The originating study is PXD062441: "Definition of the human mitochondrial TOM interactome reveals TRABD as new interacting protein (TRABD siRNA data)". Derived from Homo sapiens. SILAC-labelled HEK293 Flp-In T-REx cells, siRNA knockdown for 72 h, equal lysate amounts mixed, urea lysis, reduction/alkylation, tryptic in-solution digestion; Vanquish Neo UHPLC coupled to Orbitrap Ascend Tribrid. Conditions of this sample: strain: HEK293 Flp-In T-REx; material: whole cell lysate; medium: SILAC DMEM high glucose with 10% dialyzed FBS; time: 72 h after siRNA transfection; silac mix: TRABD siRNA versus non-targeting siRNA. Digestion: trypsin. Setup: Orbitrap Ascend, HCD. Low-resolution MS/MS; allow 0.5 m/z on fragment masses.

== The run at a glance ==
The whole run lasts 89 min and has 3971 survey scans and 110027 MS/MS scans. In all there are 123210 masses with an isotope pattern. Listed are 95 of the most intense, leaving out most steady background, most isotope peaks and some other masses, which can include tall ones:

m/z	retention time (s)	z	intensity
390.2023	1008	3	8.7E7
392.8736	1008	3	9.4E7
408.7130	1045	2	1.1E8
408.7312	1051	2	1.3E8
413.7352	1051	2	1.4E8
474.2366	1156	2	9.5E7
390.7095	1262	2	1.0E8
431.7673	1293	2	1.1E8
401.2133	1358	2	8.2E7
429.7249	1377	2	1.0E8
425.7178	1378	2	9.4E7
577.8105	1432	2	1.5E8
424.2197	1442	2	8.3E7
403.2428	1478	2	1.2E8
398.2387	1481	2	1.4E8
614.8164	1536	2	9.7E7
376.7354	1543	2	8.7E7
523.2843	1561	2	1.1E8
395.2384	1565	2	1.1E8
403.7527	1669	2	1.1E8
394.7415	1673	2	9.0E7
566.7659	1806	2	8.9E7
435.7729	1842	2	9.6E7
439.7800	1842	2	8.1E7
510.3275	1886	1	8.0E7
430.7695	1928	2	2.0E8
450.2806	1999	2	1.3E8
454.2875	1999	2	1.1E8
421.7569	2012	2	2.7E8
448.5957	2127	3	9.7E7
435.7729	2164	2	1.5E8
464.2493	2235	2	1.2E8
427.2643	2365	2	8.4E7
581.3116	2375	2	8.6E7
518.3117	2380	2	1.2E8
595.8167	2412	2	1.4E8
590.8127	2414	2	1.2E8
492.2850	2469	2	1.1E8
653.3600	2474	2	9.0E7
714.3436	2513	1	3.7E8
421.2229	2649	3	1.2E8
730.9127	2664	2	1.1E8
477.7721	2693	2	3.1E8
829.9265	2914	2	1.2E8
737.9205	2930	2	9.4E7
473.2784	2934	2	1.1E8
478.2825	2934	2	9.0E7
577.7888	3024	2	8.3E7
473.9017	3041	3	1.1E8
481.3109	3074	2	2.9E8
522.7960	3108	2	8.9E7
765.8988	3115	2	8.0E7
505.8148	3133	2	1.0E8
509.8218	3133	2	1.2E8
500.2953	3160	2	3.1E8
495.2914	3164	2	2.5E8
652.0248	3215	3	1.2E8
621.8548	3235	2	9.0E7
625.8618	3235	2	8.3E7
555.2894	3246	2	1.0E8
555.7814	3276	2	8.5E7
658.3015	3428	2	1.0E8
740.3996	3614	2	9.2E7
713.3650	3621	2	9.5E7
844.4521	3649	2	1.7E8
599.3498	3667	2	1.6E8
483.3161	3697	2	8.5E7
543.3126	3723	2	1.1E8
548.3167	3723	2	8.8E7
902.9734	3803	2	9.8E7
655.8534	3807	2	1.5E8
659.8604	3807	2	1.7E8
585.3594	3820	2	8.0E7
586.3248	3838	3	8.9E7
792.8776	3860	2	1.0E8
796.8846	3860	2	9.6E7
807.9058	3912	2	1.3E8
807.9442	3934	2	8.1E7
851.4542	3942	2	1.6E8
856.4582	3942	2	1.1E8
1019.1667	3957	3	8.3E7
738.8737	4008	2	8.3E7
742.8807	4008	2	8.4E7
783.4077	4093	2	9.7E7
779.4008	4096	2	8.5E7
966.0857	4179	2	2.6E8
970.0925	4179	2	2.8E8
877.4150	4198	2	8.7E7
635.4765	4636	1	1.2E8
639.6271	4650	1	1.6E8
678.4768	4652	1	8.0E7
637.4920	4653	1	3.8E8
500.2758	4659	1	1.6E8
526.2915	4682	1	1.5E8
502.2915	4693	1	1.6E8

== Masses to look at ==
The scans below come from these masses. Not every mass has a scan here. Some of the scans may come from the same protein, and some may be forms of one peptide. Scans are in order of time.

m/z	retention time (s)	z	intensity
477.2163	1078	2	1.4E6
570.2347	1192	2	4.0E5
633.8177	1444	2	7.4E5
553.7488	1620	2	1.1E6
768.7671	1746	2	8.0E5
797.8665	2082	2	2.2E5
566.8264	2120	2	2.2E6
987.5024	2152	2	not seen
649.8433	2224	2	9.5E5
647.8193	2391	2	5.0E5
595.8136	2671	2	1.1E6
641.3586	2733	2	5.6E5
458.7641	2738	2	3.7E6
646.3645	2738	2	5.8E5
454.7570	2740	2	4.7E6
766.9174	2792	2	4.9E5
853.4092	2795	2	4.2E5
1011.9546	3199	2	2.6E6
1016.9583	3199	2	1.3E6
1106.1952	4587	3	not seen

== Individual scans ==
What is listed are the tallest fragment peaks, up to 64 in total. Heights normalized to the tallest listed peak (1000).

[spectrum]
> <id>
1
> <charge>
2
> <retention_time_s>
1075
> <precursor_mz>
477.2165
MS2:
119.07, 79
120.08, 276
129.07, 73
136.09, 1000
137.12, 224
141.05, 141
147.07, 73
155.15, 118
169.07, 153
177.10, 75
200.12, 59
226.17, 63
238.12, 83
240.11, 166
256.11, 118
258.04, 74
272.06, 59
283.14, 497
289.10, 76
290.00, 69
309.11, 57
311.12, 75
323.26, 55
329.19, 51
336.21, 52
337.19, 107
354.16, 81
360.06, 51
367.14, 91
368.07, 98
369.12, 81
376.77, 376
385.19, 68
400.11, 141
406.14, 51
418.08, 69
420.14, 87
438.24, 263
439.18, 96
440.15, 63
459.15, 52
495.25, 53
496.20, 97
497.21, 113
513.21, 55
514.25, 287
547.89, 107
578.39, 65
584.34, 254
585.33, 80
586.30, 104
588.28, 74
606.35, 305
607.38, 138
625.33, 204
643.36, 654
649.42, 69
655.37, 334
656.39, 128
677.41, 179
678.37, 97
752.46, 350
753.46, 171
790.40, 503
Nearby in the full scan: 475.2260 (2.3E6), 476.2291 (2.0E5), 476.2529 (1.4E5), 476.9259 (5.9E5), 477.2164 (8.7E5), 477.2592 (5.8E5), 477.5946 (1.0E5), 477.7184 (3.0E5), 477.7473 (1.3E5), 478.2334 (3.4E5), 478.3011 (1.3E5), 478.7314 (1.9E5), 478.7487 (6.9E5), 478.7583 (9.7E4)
Matches:
* YFEC(+57.02)QAK(+8.01) - secure, 99%
Fragment annotation: 120.08 [imm F] | 155.15 [y1] | 226.17 [y2] | 283.14 [a2] | 311.12 [b2] | 336.21 [y3-H2O] | 337.19 [y3-NH3] | 354.16 [y3] | 497.21 [y4-NH3] | 514.25 [y4] | 625.33 [y5-H2O] | 643.36 [y5] | 790.40 [y6]

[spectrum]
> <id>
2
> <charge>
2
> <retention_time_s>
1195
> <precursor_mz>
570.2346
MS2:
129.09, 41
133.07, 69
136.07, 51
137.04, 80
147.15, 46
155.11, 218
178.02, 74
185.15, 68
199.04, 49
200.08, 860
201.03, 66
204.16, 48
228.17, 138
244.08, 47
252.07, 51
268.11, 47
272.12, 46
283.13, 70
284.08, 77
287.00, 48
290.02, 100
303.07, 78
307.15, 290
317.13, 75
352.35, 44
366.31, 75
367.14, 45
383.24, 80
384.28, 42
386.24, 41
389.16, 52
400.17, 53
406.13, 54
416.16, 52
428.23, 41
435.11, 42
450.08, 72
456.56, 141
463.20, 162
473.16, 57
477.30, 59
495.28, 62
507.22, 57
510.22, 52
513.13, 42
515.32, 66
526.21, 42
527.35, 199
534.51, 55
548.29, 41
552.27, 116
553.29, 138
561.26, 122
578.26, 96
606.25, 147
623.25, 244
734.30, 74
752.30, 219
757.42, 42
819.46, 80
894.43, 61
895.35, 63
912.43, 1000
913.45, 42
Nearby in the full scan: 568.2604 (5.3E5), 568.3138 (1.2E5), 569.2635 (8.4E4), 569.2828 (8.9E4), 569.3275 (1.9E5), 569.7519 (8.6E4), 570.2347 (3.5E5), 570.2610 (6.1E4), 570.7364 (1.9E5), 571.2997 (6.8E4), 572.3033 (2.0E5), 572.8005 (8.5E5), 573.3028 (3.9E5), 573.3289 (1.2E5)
Matches:
* (+57.02)-GIC(+57.02)EC(+57.02)GVC(+57.02)K - favoured, 80%
Fragment annotation: 129.09 [y1-H2O] | 147.15 [y1] | 200.08 [a2] | 228.17 [b2] | 307.15 [y2] | 389.16 [y3-NH3] | 406.13 [y3] | 456.56 [y7++] | 463.20 [y4] | 561.26 [prec-H2O++] | 606.25 [y5-NH3] | 623.25 [y5] | 752.30 [y6] | 894.43 [y7-H2O] | 895.35 [y7-NH3] | 912.43 [y7] | 913.45 [y7 M+1]

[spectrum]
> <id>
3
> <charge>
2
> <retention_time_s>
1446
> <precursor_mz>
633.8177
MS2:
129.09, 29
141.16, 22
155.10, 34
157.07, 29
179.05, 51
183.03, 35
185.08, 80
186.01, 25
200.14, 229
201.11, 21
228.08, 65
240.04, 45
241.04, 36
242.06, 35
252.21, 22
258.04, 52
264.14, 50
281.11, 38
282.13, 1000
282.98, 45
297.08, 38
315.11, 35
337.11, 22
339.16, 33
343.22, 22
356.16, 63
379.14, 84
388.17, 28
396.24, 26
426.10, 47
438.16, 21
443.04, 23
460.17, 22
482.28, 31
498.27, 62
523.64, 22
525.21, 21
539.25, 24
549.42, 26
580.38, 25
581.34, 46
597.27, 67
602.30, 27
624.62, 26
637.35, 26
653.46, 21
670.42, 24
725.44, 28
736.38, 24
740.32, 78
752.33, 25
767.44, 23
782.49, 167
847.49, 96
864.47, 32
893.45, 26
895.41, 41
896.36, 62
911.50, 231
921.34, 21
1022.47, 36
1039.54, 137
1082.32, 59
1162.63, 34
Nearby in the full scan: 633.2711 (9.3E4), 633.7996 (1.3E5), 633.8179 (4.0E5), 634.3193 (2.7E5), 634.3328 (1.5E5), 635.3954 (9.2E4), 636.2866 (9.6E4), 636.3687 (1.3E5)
Matches:
* NLQEGQVTDPR(+10.01) - secure, 99%
Fragment annotation: 185.08 [y1] | 200.14 [a2] | 228.08 [b2] | 264.14 [y2-H2O] | 282.13 [y2] | 339.16 [b3-NH3] | 356.16 [b3] | 379.14 [y3-H2O] | 498.27 [y4] | 525.21 [b5-NH3] | 597.27 [y5] | 670.42 [b6] | 725.44 [y6] | 752.33 [b7-NH3] | 782.49 [y7] | 893.45 [y8-H2O] | 911.50 [y8] | 1022.47 [y9-NH3] | 1039.54 [y9]

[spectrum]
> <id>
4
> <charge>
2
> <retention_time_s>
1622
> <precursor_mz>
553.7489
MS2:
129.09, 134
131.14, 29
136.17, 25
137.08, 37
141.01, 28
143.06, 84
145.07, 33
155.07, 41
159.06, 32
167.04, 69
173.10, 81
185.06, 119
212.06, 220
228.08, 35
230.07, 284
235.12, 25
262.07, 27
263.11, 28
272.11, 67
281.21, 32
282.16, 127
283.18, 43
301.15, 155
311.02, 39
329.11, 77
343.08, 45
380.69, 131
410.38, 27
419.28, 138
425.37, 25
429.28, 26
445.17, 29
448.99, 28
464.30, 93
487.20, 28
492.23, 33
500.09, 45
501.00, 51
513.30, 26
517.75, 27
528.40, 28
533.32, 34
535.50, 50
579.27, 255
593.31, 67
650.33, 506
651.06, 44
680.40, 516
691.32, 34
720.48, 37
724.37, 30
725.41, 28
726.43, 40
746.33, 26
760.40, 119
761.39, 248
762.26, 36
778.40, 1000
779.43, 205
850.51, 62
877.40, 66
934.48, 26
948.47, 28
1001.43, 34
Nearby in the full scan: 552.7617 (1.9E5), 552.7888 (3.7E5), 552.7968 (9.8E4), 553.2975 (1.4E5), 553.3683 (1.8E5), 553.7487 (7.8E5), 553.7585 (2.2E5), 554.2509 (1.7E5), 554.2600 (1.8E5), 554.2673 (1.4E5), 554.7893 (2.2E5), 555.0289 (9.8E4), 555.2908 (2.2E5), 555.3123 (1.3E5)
Matches:
* DGGVQAC(+57.02)FSR(+10.01) - secure, 99%
Fragment annotation: 145.07 [a2] | 155.07 [b2-H2O] | 167.04 [y1-H2O] | 173.10 [b2] | 185.06 [y1] | 212.06 [b3-H2O] | 230.07 [b3] | 272.11 [y2] | 301.15 [a4] | 329.11 [b4] | 380.69 [y6-H2O++] | 419.28 [y3] | 579.27 [y4] | 650.33 [y5] | 760.40 [y6-H2O] | 761.39 [y6-NH3] | 762.26 [y6-NH3 M+1] | 778.40 [y6] | 779.43 [y6 M+1] | 877.40 [y7] | 934.48 [y8]

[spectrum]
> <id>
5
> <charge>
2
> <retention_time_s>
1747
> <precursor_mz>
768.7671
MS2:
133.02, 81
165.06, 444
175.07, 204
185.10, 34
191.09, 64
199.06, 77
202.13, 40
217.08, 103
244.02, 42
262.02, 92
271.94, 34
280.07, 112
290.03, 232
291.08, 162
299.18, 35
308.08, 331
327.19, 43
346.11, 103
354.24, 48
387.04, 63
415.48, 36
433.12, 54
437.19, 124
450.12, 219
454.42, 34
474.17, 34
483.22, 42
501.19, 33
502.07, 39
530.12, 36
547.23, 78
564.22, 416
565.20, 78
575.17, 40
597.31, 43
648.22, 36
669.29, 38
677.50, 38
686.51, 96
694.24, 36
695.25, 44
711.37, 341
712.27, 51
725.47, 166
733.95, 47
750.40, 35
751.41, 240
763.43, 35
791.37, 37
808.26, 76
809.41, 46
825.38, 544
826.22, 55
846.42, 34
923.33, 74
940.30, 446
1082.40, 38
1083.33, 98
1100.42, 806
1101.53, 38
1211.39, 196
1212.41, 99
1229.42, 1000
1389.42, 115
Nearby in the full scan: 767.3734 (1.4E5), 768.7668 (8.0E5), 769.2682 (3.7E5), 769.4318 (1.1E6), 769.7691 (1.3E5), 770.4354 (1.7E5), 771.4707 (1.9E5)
Matches:
* FC(+57.02)EC(+57.02)DNFNC(+57.02)DR - secure, 99%
Fragment annotation: 175.07 [y1] | 280.07 [a2] | 290.03 [b2-H2O or y2] | 308.08 [b2] | 433.12 [y3-NH3] | 437.19 [b3] | 450.12 [y3] | 547.23 [y4-NH3] | 564.22 [y4] | 565.20 [y4 M+1] | 686.51 [y10-H2O++] | 711.37 [y5] | 825.38 [y6] | 826.22 [b6] | 923.33 [y7-NH3] | 940.30 [y7] | 1082.40 [y8-H2O] | 1083.33 [y8-NH3] | 1100.42 [y8] | 1101.53 [y8 M+1] | 1211.39 [y9-H2O] | 1229.42 [y9] | 1389.42 [y10]

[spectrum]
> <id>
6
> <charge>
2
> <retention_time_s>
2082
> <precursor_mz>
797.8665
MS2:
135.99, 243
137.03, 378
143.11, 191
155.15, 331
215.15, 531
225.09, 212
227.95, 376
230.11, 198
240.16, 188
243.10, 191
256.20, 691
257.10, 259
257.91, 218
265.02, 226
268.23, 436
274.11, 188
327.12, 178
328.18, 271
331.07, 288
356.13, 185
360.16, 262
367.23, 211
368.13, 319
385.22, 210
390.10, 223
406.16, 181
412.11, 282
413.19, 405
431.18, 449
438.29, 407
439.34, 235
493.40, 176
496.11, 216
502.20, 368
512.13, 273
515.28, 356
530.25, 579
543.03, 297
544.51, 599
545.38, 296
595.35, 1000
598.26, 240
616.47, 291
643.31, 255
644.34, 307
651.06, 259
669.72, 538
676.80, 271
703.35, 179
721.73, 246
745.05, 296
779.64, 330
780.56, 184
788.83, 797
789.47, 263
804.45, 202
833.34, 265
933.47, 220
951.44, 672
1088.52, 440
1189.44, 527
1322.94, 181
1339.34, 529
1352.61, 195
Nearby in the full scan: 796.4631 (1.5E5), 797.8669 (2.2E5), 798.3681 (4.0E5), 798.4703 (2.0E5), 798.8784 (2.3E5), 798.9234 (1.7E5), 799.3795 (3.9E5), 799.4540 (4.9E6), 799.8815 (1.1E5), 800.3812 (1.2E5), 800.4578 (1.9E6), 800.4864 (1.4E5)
Matches:
* EIYTHFTC(+57.02)ATDTK(+8.01) - secure, 99%
Fragment annotation: 135.99 [imm Y] | 137.03 [y1-H2O] | 155.15 [y1] | 215.15 [a2] | 225.09 [b2-H2O] | 243.10 [b2] | 256.20 [y2] | 406.16 [b3] | 595.35 [y10++] | 644.34 [b5] | 676.80 [y11++] | 703.35 [y6] | 788.83 [prec-H2O++] | 804.45 [y7] | 933.47 [y8-H2O] | 951.44 [y8] | 1088.52 [y9] | 1189.44 [y10] | 1352.61 [y11]

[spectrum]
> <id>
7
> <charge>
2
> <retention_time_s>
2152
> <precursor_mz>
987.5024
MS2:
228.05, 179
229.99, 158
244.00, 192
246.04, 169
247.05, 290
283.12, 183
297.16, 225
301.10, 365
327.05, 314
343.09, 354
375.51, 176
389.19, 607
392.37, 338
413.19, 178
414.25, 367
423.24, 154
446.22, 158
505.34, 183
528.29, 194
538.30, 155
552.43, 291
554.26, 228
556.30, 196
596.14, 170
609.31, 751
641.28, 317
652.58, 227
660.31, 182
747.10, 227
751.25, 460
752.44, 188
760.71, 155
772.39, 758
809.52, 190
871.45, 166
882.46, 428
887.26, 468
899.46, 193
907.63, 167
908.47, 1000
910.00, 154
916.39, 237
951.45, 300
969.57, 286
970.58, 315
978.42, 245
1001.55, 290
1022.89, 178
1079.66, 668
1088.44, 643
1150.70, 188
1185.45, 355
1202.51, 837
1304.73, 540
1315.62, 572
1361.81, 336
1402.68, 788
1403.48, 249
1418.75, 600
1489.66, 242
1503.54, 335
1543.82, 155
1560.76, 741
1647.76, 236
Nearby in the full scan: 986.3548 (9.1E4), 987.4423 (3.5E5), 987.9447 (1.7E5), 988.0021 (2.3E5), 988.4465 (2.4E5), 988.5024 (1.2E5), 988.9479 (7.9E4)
Matches:
* ASPAGTAGGPGAGAAAGGTGPLAAR(+10.01) - secure, 99%
Fragment annotation: 228.05 [a3] | 327.05 [b4 or y3] | 423.24 [y4-NH3] | 528.29 [a7] | 538.30 [b7-H2O] | 556.30 [b7] | 809.52 [y9] | 908.47 [y23++] | 951.45 [y11] | 978.42 [prec-H2O++] | 1079.66 [y13] | 1150.70 [y14] | 1304.73 [y16] | 1361.81 [y17] | 1418.75 [y18] | 1489.66 [y19] | 1647.76 [b22 or y21]

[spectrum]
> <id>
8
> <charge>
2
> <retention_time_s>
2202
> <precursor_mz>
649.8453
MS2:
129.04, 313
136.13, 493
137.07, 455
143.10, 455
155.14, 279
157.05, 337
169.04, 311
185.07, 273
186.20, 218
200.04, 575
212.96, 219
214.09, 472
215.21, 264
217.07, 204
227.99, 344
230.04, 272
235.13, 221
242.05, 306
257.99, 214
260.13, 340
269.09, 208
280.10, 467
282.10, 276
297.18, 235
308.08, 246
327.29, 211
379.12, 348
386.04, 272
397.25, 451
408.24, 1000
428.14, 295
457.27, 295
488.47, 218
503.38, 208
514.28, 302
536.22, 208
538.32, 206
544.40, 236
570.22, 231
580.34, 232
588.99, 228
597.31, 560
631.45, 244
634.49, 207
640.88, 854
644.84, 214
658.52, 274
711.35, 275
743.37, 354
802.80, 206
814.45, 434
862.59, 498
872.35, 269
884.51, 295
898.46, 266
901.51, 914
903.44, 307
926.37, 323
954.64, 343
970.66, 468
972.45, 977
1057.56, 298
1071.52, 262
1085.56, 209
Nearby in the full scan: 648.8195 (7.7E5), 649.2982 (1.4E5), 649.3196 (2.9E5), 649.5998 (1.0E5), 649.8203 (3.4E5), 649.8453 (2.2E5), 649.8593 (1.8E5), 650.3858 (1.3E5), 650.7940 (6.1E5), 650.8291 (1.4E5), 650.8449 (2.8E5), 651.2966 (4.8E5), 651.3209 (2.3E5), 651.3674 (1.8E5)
Matches:
* AAALASGC(+57.02)TVEIK(+8.01) - secure, 99%
Fragment annotation: 143.10 [b2] | 155.14 [y1] | 214.09 [b3] | 327.29 [b4] | 379.12 [y6++] | 397.25 [y3] | 457.27 [a6] | 580.34 [y5-NH3] | 597.31 [y5] | 640.88 [prec-H2O++] | 814.45 [y7] | 884.51 [b10-H2O or y8-NH3] | 901.51 [y8] | 972.45 [y9] | 1085.56 [y10]

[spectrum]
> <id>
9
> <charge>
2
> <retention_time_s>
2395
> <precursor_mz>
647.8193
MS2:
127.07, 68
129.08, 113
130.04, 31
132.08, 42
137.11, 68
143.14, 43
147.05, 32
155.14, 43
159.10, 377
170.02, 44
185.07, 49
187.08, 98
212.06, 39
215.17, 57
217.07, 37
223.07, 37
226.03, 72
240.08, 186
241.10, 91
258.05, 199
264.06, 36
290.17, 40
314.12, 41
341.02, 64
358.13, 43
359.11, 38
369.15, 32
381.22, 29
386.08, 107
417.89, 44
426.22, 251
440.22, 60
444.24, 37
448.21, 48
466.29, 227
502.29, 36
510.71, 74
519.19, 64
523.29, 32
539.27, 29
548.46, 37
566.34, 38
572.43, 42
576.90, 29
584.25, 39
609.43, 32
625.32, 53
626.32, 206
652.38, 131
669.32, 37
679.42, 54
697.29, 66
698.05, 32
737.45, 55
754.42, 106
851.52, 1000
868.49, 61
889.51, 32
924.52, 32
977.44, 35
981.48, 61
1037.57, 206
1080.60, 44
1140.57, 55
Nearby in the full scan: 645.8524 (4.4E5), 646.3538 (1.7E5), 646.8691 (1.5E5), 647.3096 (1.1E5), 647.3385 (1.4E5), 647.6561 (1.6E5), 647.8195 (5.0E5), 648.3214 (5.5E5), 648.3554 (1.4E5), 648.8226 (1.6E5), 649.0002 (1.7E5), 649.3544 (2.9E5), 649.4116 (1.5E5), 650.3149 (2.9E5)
Matches:
* EQWPQC(+57.02)PTIK(+8.01) - secure, 99%
Fragment annotation: 137.11 [y1-H2O] | 155.14 [y1] | 159.10 [imm W] | 240.08 [b2-H2O] | 258.05 [b2] | 426.22 [b3-H2O] | 444.24 [b3] | 448.21 [y4-H2O] | 466.29 [y4] | 523.29 [b4-H2O] | 626.32 [y5] | 652.38 [b5-NH3] | 669.32 [b5] | 737.45 [y6-NH3] | 754.42 [y6] | 851.52 [y7] | 1037.57 [y8] | 1140.57 [b9]

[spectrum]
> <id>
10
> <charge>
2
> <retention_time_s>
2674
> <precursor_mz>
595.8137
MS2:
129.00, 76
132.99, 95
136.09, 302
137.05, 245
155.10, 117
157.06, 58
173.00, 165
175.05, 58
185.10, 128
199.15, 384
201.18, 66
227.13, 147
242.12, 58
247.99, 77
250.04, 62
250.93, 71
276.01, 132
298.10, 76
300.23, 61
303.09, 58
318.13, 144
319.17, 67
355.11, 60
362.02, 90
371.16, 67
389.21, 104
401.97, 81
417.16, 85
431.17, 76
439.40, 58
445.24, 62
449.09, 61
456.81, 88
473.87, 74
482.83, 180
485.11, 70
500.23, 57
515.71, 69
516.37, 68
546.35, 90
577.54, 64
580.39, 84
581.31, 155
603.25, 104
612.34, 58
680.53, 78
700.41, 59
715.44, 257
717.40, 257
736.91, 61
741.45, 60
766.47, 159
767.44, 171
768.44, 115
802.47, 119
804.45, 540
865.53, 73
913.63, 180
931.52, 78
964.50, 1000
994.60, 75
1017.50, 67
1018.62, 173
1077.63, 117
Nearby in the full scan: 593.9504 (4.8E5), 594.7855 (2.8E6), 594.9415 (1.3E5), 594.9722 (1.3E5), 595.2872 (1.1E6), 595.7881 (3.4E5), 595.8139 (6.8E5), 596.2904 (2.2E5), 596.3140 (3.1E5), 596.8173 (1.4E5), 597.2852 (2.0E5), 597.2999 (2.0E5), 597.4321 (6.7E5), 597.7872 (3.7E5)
Matches:
* LLC(+57.02)SNSAFLR(+10.01) - secure, 99%
Fragment annotation: 185.10 [y1] | 199.15 [a2] | 227.13 [b2] | 298.10 [y2] | 445.24 [y3] | 482.83 [y8++] | 516.37 [y4] | 603.25 [y5] | 700.41 [y6-NH3] | 717.40 [y6] | 804.45 [y7] | 865.53 [a8] | 964.50 [y8] | 1077.63 [y9]

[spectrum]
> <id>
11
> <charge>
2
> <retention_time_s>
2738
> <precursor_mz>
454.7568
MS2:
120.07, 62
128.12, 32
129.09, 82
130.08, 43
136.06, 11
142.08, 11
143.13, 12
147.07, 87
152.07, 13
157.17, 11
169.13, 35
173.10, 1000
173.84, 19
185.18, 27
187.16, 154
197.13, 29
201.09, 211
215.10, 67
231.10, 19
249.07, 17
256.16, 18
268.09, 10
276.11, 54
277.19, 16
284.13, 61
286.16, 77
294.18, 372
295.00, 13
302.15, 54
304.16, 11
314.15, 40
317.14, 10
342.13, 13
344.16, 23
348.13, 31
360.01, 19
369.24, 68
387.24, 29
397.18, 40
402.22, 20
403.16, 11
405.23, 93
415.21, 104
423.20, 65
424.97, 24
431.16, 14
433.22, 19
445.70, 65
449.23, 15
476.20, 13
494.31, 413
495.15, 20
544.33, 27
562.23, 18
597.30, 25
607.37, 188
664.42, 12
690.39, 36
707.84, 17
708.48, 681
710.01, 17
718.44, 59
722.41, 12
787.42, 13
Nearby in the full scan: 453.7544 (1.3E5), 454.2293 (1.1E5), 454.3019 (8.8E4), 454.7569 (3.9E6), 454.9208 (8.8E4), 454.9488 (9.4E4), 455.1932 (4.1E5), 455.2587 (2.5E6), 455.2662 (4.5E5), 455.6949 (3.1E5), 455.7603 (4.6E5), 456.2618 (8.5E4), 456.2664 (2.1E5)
Matches:
* SLTIAEFK - secure, 99%
Fragment annotation: 120.07 [imm F] | 129.09 [y1-H2O] | 147.07 [y1] | 173.10 [a2] | 201.09 [b2] | 276.11 [y2-H2O] | 284.13 [b3-H2O] | 294.18 [y2] | 302.15 [b3] | 387.24 [a4] | 397.18 [b4-H2O] | 405.23 [y3-H2O] | 415.21 [b4] | 423.20 [y3] | 445.70 [prec-H2O++] | 494.31 [y4] | 495.15 [y4 M+1] | 597.30 [b6-H2O] | 607.37 [y5] | 690.39 [y6-H2O] | 708.48 [y6]

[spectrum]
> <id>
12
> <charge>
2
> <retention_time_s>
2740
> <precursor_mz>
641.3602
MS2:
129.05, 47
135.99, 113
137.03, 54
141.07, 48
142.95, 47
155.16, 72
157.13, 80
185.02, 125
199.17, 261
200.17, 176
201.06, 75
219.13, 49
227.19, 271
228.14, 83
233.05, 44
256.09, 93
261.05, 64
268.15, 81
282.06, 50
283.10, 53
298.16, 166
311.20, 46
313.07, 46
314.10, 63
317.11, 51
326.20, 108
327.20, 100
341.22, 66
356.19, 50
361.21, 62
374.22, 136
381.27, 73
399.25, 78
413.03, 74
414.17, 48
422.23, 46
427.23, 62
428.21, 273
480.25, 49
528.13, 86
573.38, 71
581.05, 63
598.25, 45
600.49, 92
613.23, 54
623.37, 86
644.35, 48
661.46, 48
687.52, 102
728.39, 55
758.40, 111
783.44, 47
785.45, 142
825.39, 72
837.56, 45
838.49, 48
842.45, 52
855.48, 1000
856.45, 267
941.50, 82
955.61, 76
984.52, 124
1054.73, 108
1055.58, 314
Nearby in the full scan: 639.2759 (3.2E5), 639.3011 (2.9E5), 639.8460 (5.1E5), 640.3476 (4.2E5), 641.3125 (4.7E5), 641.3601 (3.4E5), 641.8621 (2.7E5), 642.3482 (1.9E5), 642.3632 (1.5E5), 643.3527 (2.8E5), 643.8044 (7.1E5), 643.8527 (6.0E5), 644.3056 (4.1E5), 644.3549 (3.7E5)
Matches:
* LLAEPAGGLVGER - secure, 99%
Fragment annotation: 157.13 [y1-H2O] | 199.17 [a2] | 227.19 [b2] | 298.16 [b3] | 361.21 [y3] | 399.25 [a4] | 427.23 [b4] | 428.21 [y9++] | 573.38 [y5] | 687.52 [y7] | 758.40 [y8] | 837.56 [y9-H2O] | 838.49 [y9-NH3] | 855.48 [y9] | 856.45 [y9 M+1] | 984.52 [y10] | 1055.58 [y11]

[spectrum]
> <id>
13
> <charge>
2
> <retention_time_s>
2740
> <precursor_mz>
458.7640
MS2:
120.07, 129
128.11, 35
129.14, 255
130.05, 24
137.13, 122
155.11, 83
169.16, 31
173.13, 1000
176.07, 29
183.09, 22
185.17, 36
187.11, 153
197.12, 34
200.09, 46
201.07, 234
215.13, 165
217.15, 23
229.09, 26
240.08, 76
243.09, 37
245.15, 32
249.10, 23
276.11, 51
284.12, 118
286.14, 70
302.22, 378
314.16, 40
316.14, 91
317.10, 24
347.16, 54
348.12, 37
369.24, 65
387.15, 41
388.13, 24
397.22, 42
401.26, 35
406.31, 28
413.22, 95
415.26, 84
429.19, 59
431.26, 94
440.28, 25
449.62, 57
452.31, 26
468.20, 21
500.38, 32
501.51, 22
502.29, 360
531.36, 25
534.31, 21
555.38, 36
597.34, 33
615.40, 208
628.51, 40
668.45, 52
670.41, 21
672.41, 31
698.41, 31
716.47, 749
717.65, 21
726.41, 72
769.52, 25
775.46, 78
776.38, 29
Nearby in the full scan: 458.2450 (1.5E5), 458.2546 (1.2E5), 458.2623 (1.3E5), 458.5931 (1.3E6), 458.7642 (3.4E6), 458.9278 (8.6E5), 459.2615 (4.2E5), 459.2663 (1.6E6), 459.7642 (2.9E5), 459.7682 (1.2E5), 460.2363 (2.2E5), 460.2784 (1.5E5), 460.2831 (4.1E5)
Compared with scan 11, this peptide measures about 8.01 Da heavier. Shared peaks include that scan's b2 and b4. Moved by the same mass: scan 11's y1 to 155.11, y3 to 431.26, y4 to 502.29, y6 to 716.47.
Matches:
* SLTIAEFK(+8.01) - secure, 99%
Fragment annotation: 120.07 [imm F] | 137.13 [y1-H2O] | 155.11 [y1] | 173.13 [a2] | 183.09 [b2-H2O] | 201.07 [b2] | 284.12 [b3-H2O or y2-H2O] | 302.22 [y2 or b3] | 397.22 [b4-H2O] | 413.22 [y3-H2O] | 415.26 [b4] | 431.26 [y3] | 502.29 [y4] | 615.40 [y5 or b6] | 698.41 [y6-H2O] | 716.47 [y6] | 717.65 [y6 M+1]

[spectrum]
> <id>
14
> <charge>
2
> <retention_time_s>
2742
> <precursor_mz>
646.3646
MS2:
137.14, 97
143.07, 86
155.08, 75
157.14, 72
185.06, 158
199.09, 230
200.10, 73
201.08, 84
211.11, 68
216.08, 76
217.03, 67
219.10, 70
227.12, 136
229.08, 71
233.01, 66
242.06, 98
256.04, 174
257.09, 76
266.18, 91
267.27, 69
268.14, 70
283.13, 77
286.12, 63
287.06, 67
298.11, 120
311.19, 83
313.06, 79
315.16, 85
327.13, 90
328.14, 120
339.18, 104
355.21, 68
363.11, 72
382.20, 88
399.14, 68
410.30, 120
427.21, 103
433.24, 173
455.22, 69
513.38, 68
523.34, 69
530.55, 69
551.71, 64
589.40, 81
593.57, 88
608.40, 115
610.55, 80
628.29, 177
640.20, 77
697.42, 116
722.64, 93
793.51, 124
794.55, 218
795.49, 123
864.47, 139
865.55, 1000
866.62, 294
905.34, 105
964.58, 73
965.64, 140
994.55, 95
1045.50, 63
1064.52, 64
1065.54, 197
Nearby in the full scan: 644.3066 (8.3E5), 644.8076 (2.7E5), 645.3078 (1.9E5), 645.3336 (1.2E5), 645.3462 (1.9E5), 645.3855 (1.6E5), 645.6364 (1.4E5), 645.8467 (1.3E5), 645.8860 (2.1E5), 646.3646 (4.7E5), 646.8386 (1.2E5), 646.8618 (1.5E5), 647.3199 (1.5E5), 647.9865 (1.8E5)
Compared with scan 12, the neutral mass is about 10.01 Da heavier. Shared peaks include scan 12's b2, b3 and b4. Moved by the same mass, divided by the ion's charge: that scan's y7 to 697.42, y9 to 865.55, y9++ to 433.24, y10 to 994.55, y11 to 1065.54.
Matches:
* LLAEPAGGLVGER(+10.01) - secure, 99%
Fragment annotation: 185.06 [y1] | 199.09 [a2] | 227.12 [b2] | 298.11 [b3] | 399.14 [a4] | 427.21 [b4] | 433.24 [y9++] | 640.20 [y6] | 697.42 [y7] | 865.55 [y9] | 866.62 [y9 M+1] | 994.55 [y10] | 1065.54 [y11]

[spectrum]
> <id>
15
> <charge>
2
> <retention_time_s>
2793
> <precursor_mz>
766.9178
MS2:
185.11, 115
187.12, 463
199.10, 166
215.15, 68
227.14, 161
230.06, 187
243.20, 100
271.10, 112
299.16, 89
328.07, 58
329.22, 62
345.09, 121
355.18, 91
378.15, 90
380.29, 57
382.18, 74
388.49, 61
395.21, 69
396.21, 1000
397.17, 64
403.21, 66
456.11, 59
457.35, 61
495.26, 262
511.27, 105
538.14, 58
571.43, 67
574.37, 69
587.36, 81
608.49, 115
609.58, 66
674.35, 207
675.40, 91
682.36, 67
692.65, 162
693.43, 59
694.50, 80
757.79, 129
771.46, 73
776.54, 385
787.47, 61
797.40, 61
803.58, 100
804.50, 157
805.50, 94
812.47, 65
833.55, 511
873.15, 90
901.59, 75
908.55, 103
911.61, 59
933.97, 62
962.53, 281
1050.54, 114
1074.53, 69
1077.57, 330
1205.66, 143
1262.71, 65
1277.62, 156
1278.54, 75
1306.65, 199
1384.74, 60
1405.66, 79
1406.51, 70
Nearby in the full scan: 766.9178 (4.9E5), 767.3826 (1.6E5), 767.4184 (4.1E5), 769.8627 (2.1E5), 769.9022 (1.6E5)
Matches:
* LLTQDEGPALVPGGR(+10.01) - secure, 99%
Fragment annotation: 185.11 [y1] | 199.10 [a2] | 227.14 [b2] | 299.16 [y3] | 378.15 [y4-H2O] | 396.21 [y4] | 397.17 [y4 M+1] | 495.26 [y5] | 571.43 [b5] | 608.49 [y6] | 682.36 [b6-H2O] | 757.79 [prec-H2O++] | 776.54 [y8] | 833.55 [y9] | 962.53 [y10] | 1077.57 [y11] | 1205.66 [y12] | 1306.65 [y13]

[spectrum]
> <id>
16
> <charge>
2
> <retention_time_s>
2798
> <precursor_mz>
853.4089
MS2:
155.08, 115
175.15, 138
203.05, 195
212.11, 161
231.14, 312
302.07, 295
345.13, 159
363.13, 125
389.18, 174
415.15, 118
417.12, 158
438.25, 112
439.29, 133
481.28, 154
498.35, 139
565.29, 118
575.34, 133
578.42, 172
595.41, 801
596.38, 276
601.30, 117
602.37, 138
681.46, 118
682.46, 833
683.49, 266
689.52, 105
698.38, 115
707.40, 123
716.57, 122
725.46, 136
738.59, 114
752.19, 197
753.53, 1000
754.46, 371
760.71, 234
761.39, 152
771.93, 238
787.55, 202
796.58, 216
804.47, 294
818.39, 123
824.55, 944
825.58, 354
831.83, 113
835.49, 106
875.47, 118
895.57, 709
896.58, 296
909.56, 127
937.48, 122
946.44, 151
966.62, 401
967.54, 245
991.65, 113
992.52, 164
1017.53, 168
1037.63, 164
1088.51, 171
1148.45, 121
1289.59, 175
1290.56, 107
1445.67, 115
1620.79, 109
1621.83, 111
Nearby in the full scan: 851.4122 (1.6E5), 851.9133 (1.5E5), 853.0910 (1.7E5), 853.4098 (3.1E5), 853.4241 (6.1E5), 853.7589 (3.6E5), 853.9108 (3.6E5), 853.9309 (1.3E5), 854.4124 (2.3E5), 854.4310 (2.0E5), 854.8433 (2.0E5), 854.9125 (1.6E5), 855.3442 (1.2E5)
Matches:
* YPGVSNYQVEEDIGK(+8.01) - probable, 85%
Fragment annotation: 155.08 [y1] | 212.11 [y2] | 389.18 [a4] | 417.12 [b4] | 601.30 [b6-NH3] | 698.38 [y6] | 771.93 [y14++] | 909.56 [b8] | 1088.51 [y9] | 1289.59 [y11] | 1290.56 [y11 M+1] | 1445.67 [y13]

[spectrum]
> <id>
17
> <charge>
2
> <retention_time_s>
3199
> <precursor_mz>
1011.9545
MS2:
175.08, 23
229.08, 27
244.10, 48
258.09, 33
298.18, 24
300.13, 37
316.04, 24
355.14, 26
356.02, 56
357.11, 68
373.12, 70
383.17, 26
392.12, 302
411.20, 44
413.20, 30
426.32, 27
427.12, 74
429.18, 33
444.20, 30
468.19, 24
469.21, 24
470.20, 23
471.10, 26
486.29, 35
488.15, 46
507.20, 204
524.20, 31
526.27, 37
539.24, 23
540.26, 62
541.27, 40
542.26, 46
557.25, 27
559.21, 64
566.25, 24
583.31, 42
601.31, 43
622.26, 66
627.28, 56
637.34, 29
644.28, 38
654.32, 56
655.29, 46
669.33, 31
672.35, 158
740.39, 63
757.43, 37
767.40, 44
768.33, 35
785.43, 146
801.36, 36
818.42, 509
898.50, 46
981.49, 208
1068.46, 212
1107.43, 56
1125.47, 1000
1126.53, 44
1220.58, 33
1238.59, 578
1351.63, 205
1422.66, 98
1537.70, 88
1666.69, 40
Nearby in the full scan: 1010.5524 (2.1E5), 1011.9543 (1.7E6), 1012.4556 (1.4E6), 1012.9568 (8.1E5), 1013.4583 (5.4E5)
Matches:
* LDQEDALLGSYPVDDGC(+57.02)R - secure, 99%
Fragment annotation: 175.08 [y1] | 229.08 [b2] | 357.11 [b3] | 392.12 [y3] | 468.19 [b4-H2O] | 486.29 [b4] | 507.20 [y4] | 583.31 [b5-H2O] | 601.31 [b5] | 622.26 [y5] | 644.28 [a6] | 654.32 [b6-H2O] | 672.35 [b6] | 757.43 [a7] | 767.40 [b7-H2O] | 785.43 [b7] | 801.36 [y7-NH3] | 818.42 [y7] | 898.50 [b8] | 981.49 [y8] | 1068.46 [y9] | 1107.43 [y10-H2O] | 1125.47 [y10] | 1126.53 [y10 M+1] | 1220.58 [y11-H2O] | 1238.59 [y11] | 1351.63 [y12] | 1422.66 [y13] | 1537.70 [y14] | 1666.69 [y15]

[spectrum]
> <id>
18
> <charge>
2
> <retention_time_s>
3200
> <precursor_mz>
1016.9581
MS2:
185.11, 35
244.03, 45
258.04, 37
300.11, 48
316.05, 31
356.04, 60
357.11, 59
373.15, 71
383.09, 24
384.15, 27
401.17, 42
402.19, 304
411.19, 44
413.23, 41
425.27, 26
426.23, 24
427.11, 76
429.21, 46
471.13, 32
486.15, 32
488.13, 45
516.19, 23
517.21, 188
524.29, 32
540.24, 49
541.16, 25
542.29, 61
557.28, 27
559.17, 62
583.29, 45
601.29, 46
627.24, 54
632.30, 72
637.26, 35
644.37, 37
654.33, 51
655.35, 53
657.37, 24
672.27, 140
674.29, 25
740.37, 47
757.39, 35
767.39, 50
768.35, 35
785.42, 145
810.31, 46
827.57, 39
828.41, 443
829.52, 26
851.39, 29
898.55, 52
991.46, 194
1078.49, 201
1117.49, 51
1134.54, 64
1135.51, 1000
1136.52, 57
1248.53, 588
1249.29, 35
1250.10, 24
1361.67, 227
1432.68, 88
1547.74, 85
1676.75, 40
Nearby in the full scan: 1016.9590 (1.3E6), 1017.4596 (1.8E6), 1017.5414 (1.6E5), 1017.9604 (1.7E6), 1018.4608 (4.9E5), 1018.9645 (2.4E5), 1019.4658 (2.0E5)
Relative to scan 17, this peptide measures about 10.01 Da heavier. Recurring here: that scan's b4, b5, b6, b7 and b8. Shifted by that mass: scan 17's y1 to 185.11, y3 to 402.19, y4 to 517.21, y5 to 632.30, y7 to 828.41.
Matches:
* LDQEDALLGSYPVDDGC(+57.02)R(+10.01) - secure, 99%
Fragment annotation: 185.11 [y1] | 384.15 [y3-H2O] | 402.19 [y3] | 486.15 [b4] | 517.21 [y4] | 583.29 [b5-H2O] | 601.29 [b5] | 632.30 [y5] | 644.37 [a6] | 654.33 [b6-H2O] | 655.35 [b6-NH3] | 672.27 [b6] | 757.39 [a7] | 767.39 [b7-H2O] | 785.42 [b7] | 810.31 [y7-H2O] | 828.41 [y7] | 829.52 [y7 M+1] | 898.55 [b8] | 991.46 [y8] | 1078.49 [y9] | 1117.49 [y10-H2O] | 1135.51 [y10] | 1136.52 [y10 M+1] | 1248.53 [y11] | 1361.67 [y12] | 1432.68 [y13] | 1547.74 [y14] | 1676.75 [y15]

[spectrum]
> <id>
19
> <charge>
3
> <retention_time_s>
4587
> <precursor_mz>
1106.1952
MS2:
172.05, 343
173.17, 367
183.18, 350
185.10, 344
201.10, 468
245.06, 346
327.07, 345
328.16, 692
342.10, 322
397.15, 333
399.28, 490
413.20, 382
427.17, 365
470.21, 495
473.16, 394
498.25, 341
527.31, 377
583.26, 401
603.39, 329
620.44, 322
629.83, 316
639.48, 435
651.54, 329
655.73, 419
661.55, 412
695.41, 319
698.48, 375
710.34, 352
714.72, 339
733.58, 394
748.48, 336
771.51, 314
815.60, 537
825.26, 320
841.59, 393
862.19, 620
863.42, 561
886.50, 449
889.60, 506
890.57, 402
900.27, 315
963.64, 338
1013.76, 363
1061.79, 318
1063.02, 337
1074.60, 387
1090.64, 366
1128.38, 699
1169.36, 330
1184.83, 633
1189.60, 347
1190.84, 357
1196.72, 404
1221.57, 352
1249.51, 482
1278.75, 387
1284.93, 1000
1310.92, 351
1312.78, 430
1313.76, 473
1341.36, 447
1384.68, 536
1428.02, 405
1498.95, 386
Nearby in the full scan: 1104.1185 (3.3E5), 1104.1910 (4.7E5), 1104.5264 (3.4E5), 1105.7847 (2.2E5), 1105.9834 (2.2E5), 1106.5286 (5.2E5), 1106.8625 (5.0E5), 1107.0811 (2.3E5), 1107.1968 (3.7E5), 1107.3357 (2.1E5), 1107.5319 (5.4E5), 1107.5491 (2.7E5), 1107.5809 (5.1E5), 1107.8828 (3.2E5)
Matches:
* VDIVAINDPFIDLNYMVYMFQYDSTHGK(+8.01) - probable, 90%
Fragment annotation: 328.16 [b3] | 427.17 [b4] | 498.25 [b5] | 815.60 [y7] | 889.60 [y14++] | 1090.64 [y9] | 1190.84 [y19++] | 1221.57 [y10] | 1312.78 [b12] | 1384.68 [y11]

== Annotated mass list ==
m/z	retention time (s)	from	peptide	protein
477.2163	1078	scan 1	YFEC(+57.02)QAK(+8.01)	TBCB
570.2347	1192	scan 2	(+57.02)-GIC(+57.02)EC(+57.02)GVC(+57.02)K (uncertain)	ITGB1, if the peptide is right
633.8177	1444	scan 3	NLQEGQVTDPR(+10.01)	CNOT9
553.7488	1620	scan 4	DGGVQAC(+57.02)FSR(+10.01)	GNAI3
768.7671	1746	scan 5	FC(+57.02)EC(+57.02)DNFNC(+57.02)DR	ITGB1
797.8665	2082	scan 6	EIYTHFTC(+57.02)ATDTK(+8.01)	GNAI3 (or a close relative)
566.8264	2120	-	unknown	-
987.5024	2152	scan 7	ASPAGTAGGPGAGAAAGGTGPLAAR(+10.01)	TAF10
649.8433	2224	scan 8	AAALASGC(+57.02)TVEIK(+8.01)	PM20D2
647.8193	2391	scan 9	EQWPQC(+57.02)PTIK(+8.01)	CTSB
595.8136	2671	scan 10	LLC(+57.02)SNSAFLR(+10.01)	NAE1
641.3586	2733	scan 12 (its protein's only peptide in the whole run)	LLAEPAGGLVGER	ITPK1 (rests on one peptide)
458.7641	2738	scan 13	SLTIAEFK(+8.01)	TBCB
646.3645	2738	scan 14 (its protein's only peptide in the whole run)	LLAEPAGGLVGER(+10.01)	ITPK1 (rests on one peptide)
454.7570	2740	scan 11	SLTIAEFK	TBCB
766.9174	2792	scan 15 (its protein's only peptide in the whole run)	LLTQDEGPALVPGGR(+10.01)	IBA57 (rests on one peptide)
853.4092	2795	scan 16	YPGVSNYQVEEDIGK(+8.01)	NAE1
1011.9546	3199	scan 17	LDQEDALLGSYPVDDGC(+57.02)R	TBCB
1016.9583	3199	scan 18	LDQEDALLGSYPVDDGC(+57.02)R(+10.01)	TBCB
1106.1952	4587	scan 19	VDIVAINDPFIDLNYMVYMFQYDSTHGK(+8.01)	GAPDH

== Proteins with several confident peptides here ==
- Scans 1, 11, 13, 17 and 18: 3 peptides of Tubulin-folding cofactor B (TBCB, Q99426). These scans cover residues 31-38, 67-84 and 213-219 of its 244 residues.
- Scans 4 and 6: 2 peptides of Guanine nucleotide-binding protein G(i) subunit alpha-3 (GNAI3, P08754). These scans cover residues 133-142 and 318-330 of its 354 residues. 1 of the peptides could also come from a close relative.
- Scans 10 and 16: 2 peptides of NEDD8-activating enzyme E1 regulatory subunit (NAE1, Q13564). These scans cover residues 382-391 and 442-456 of its 534 residues.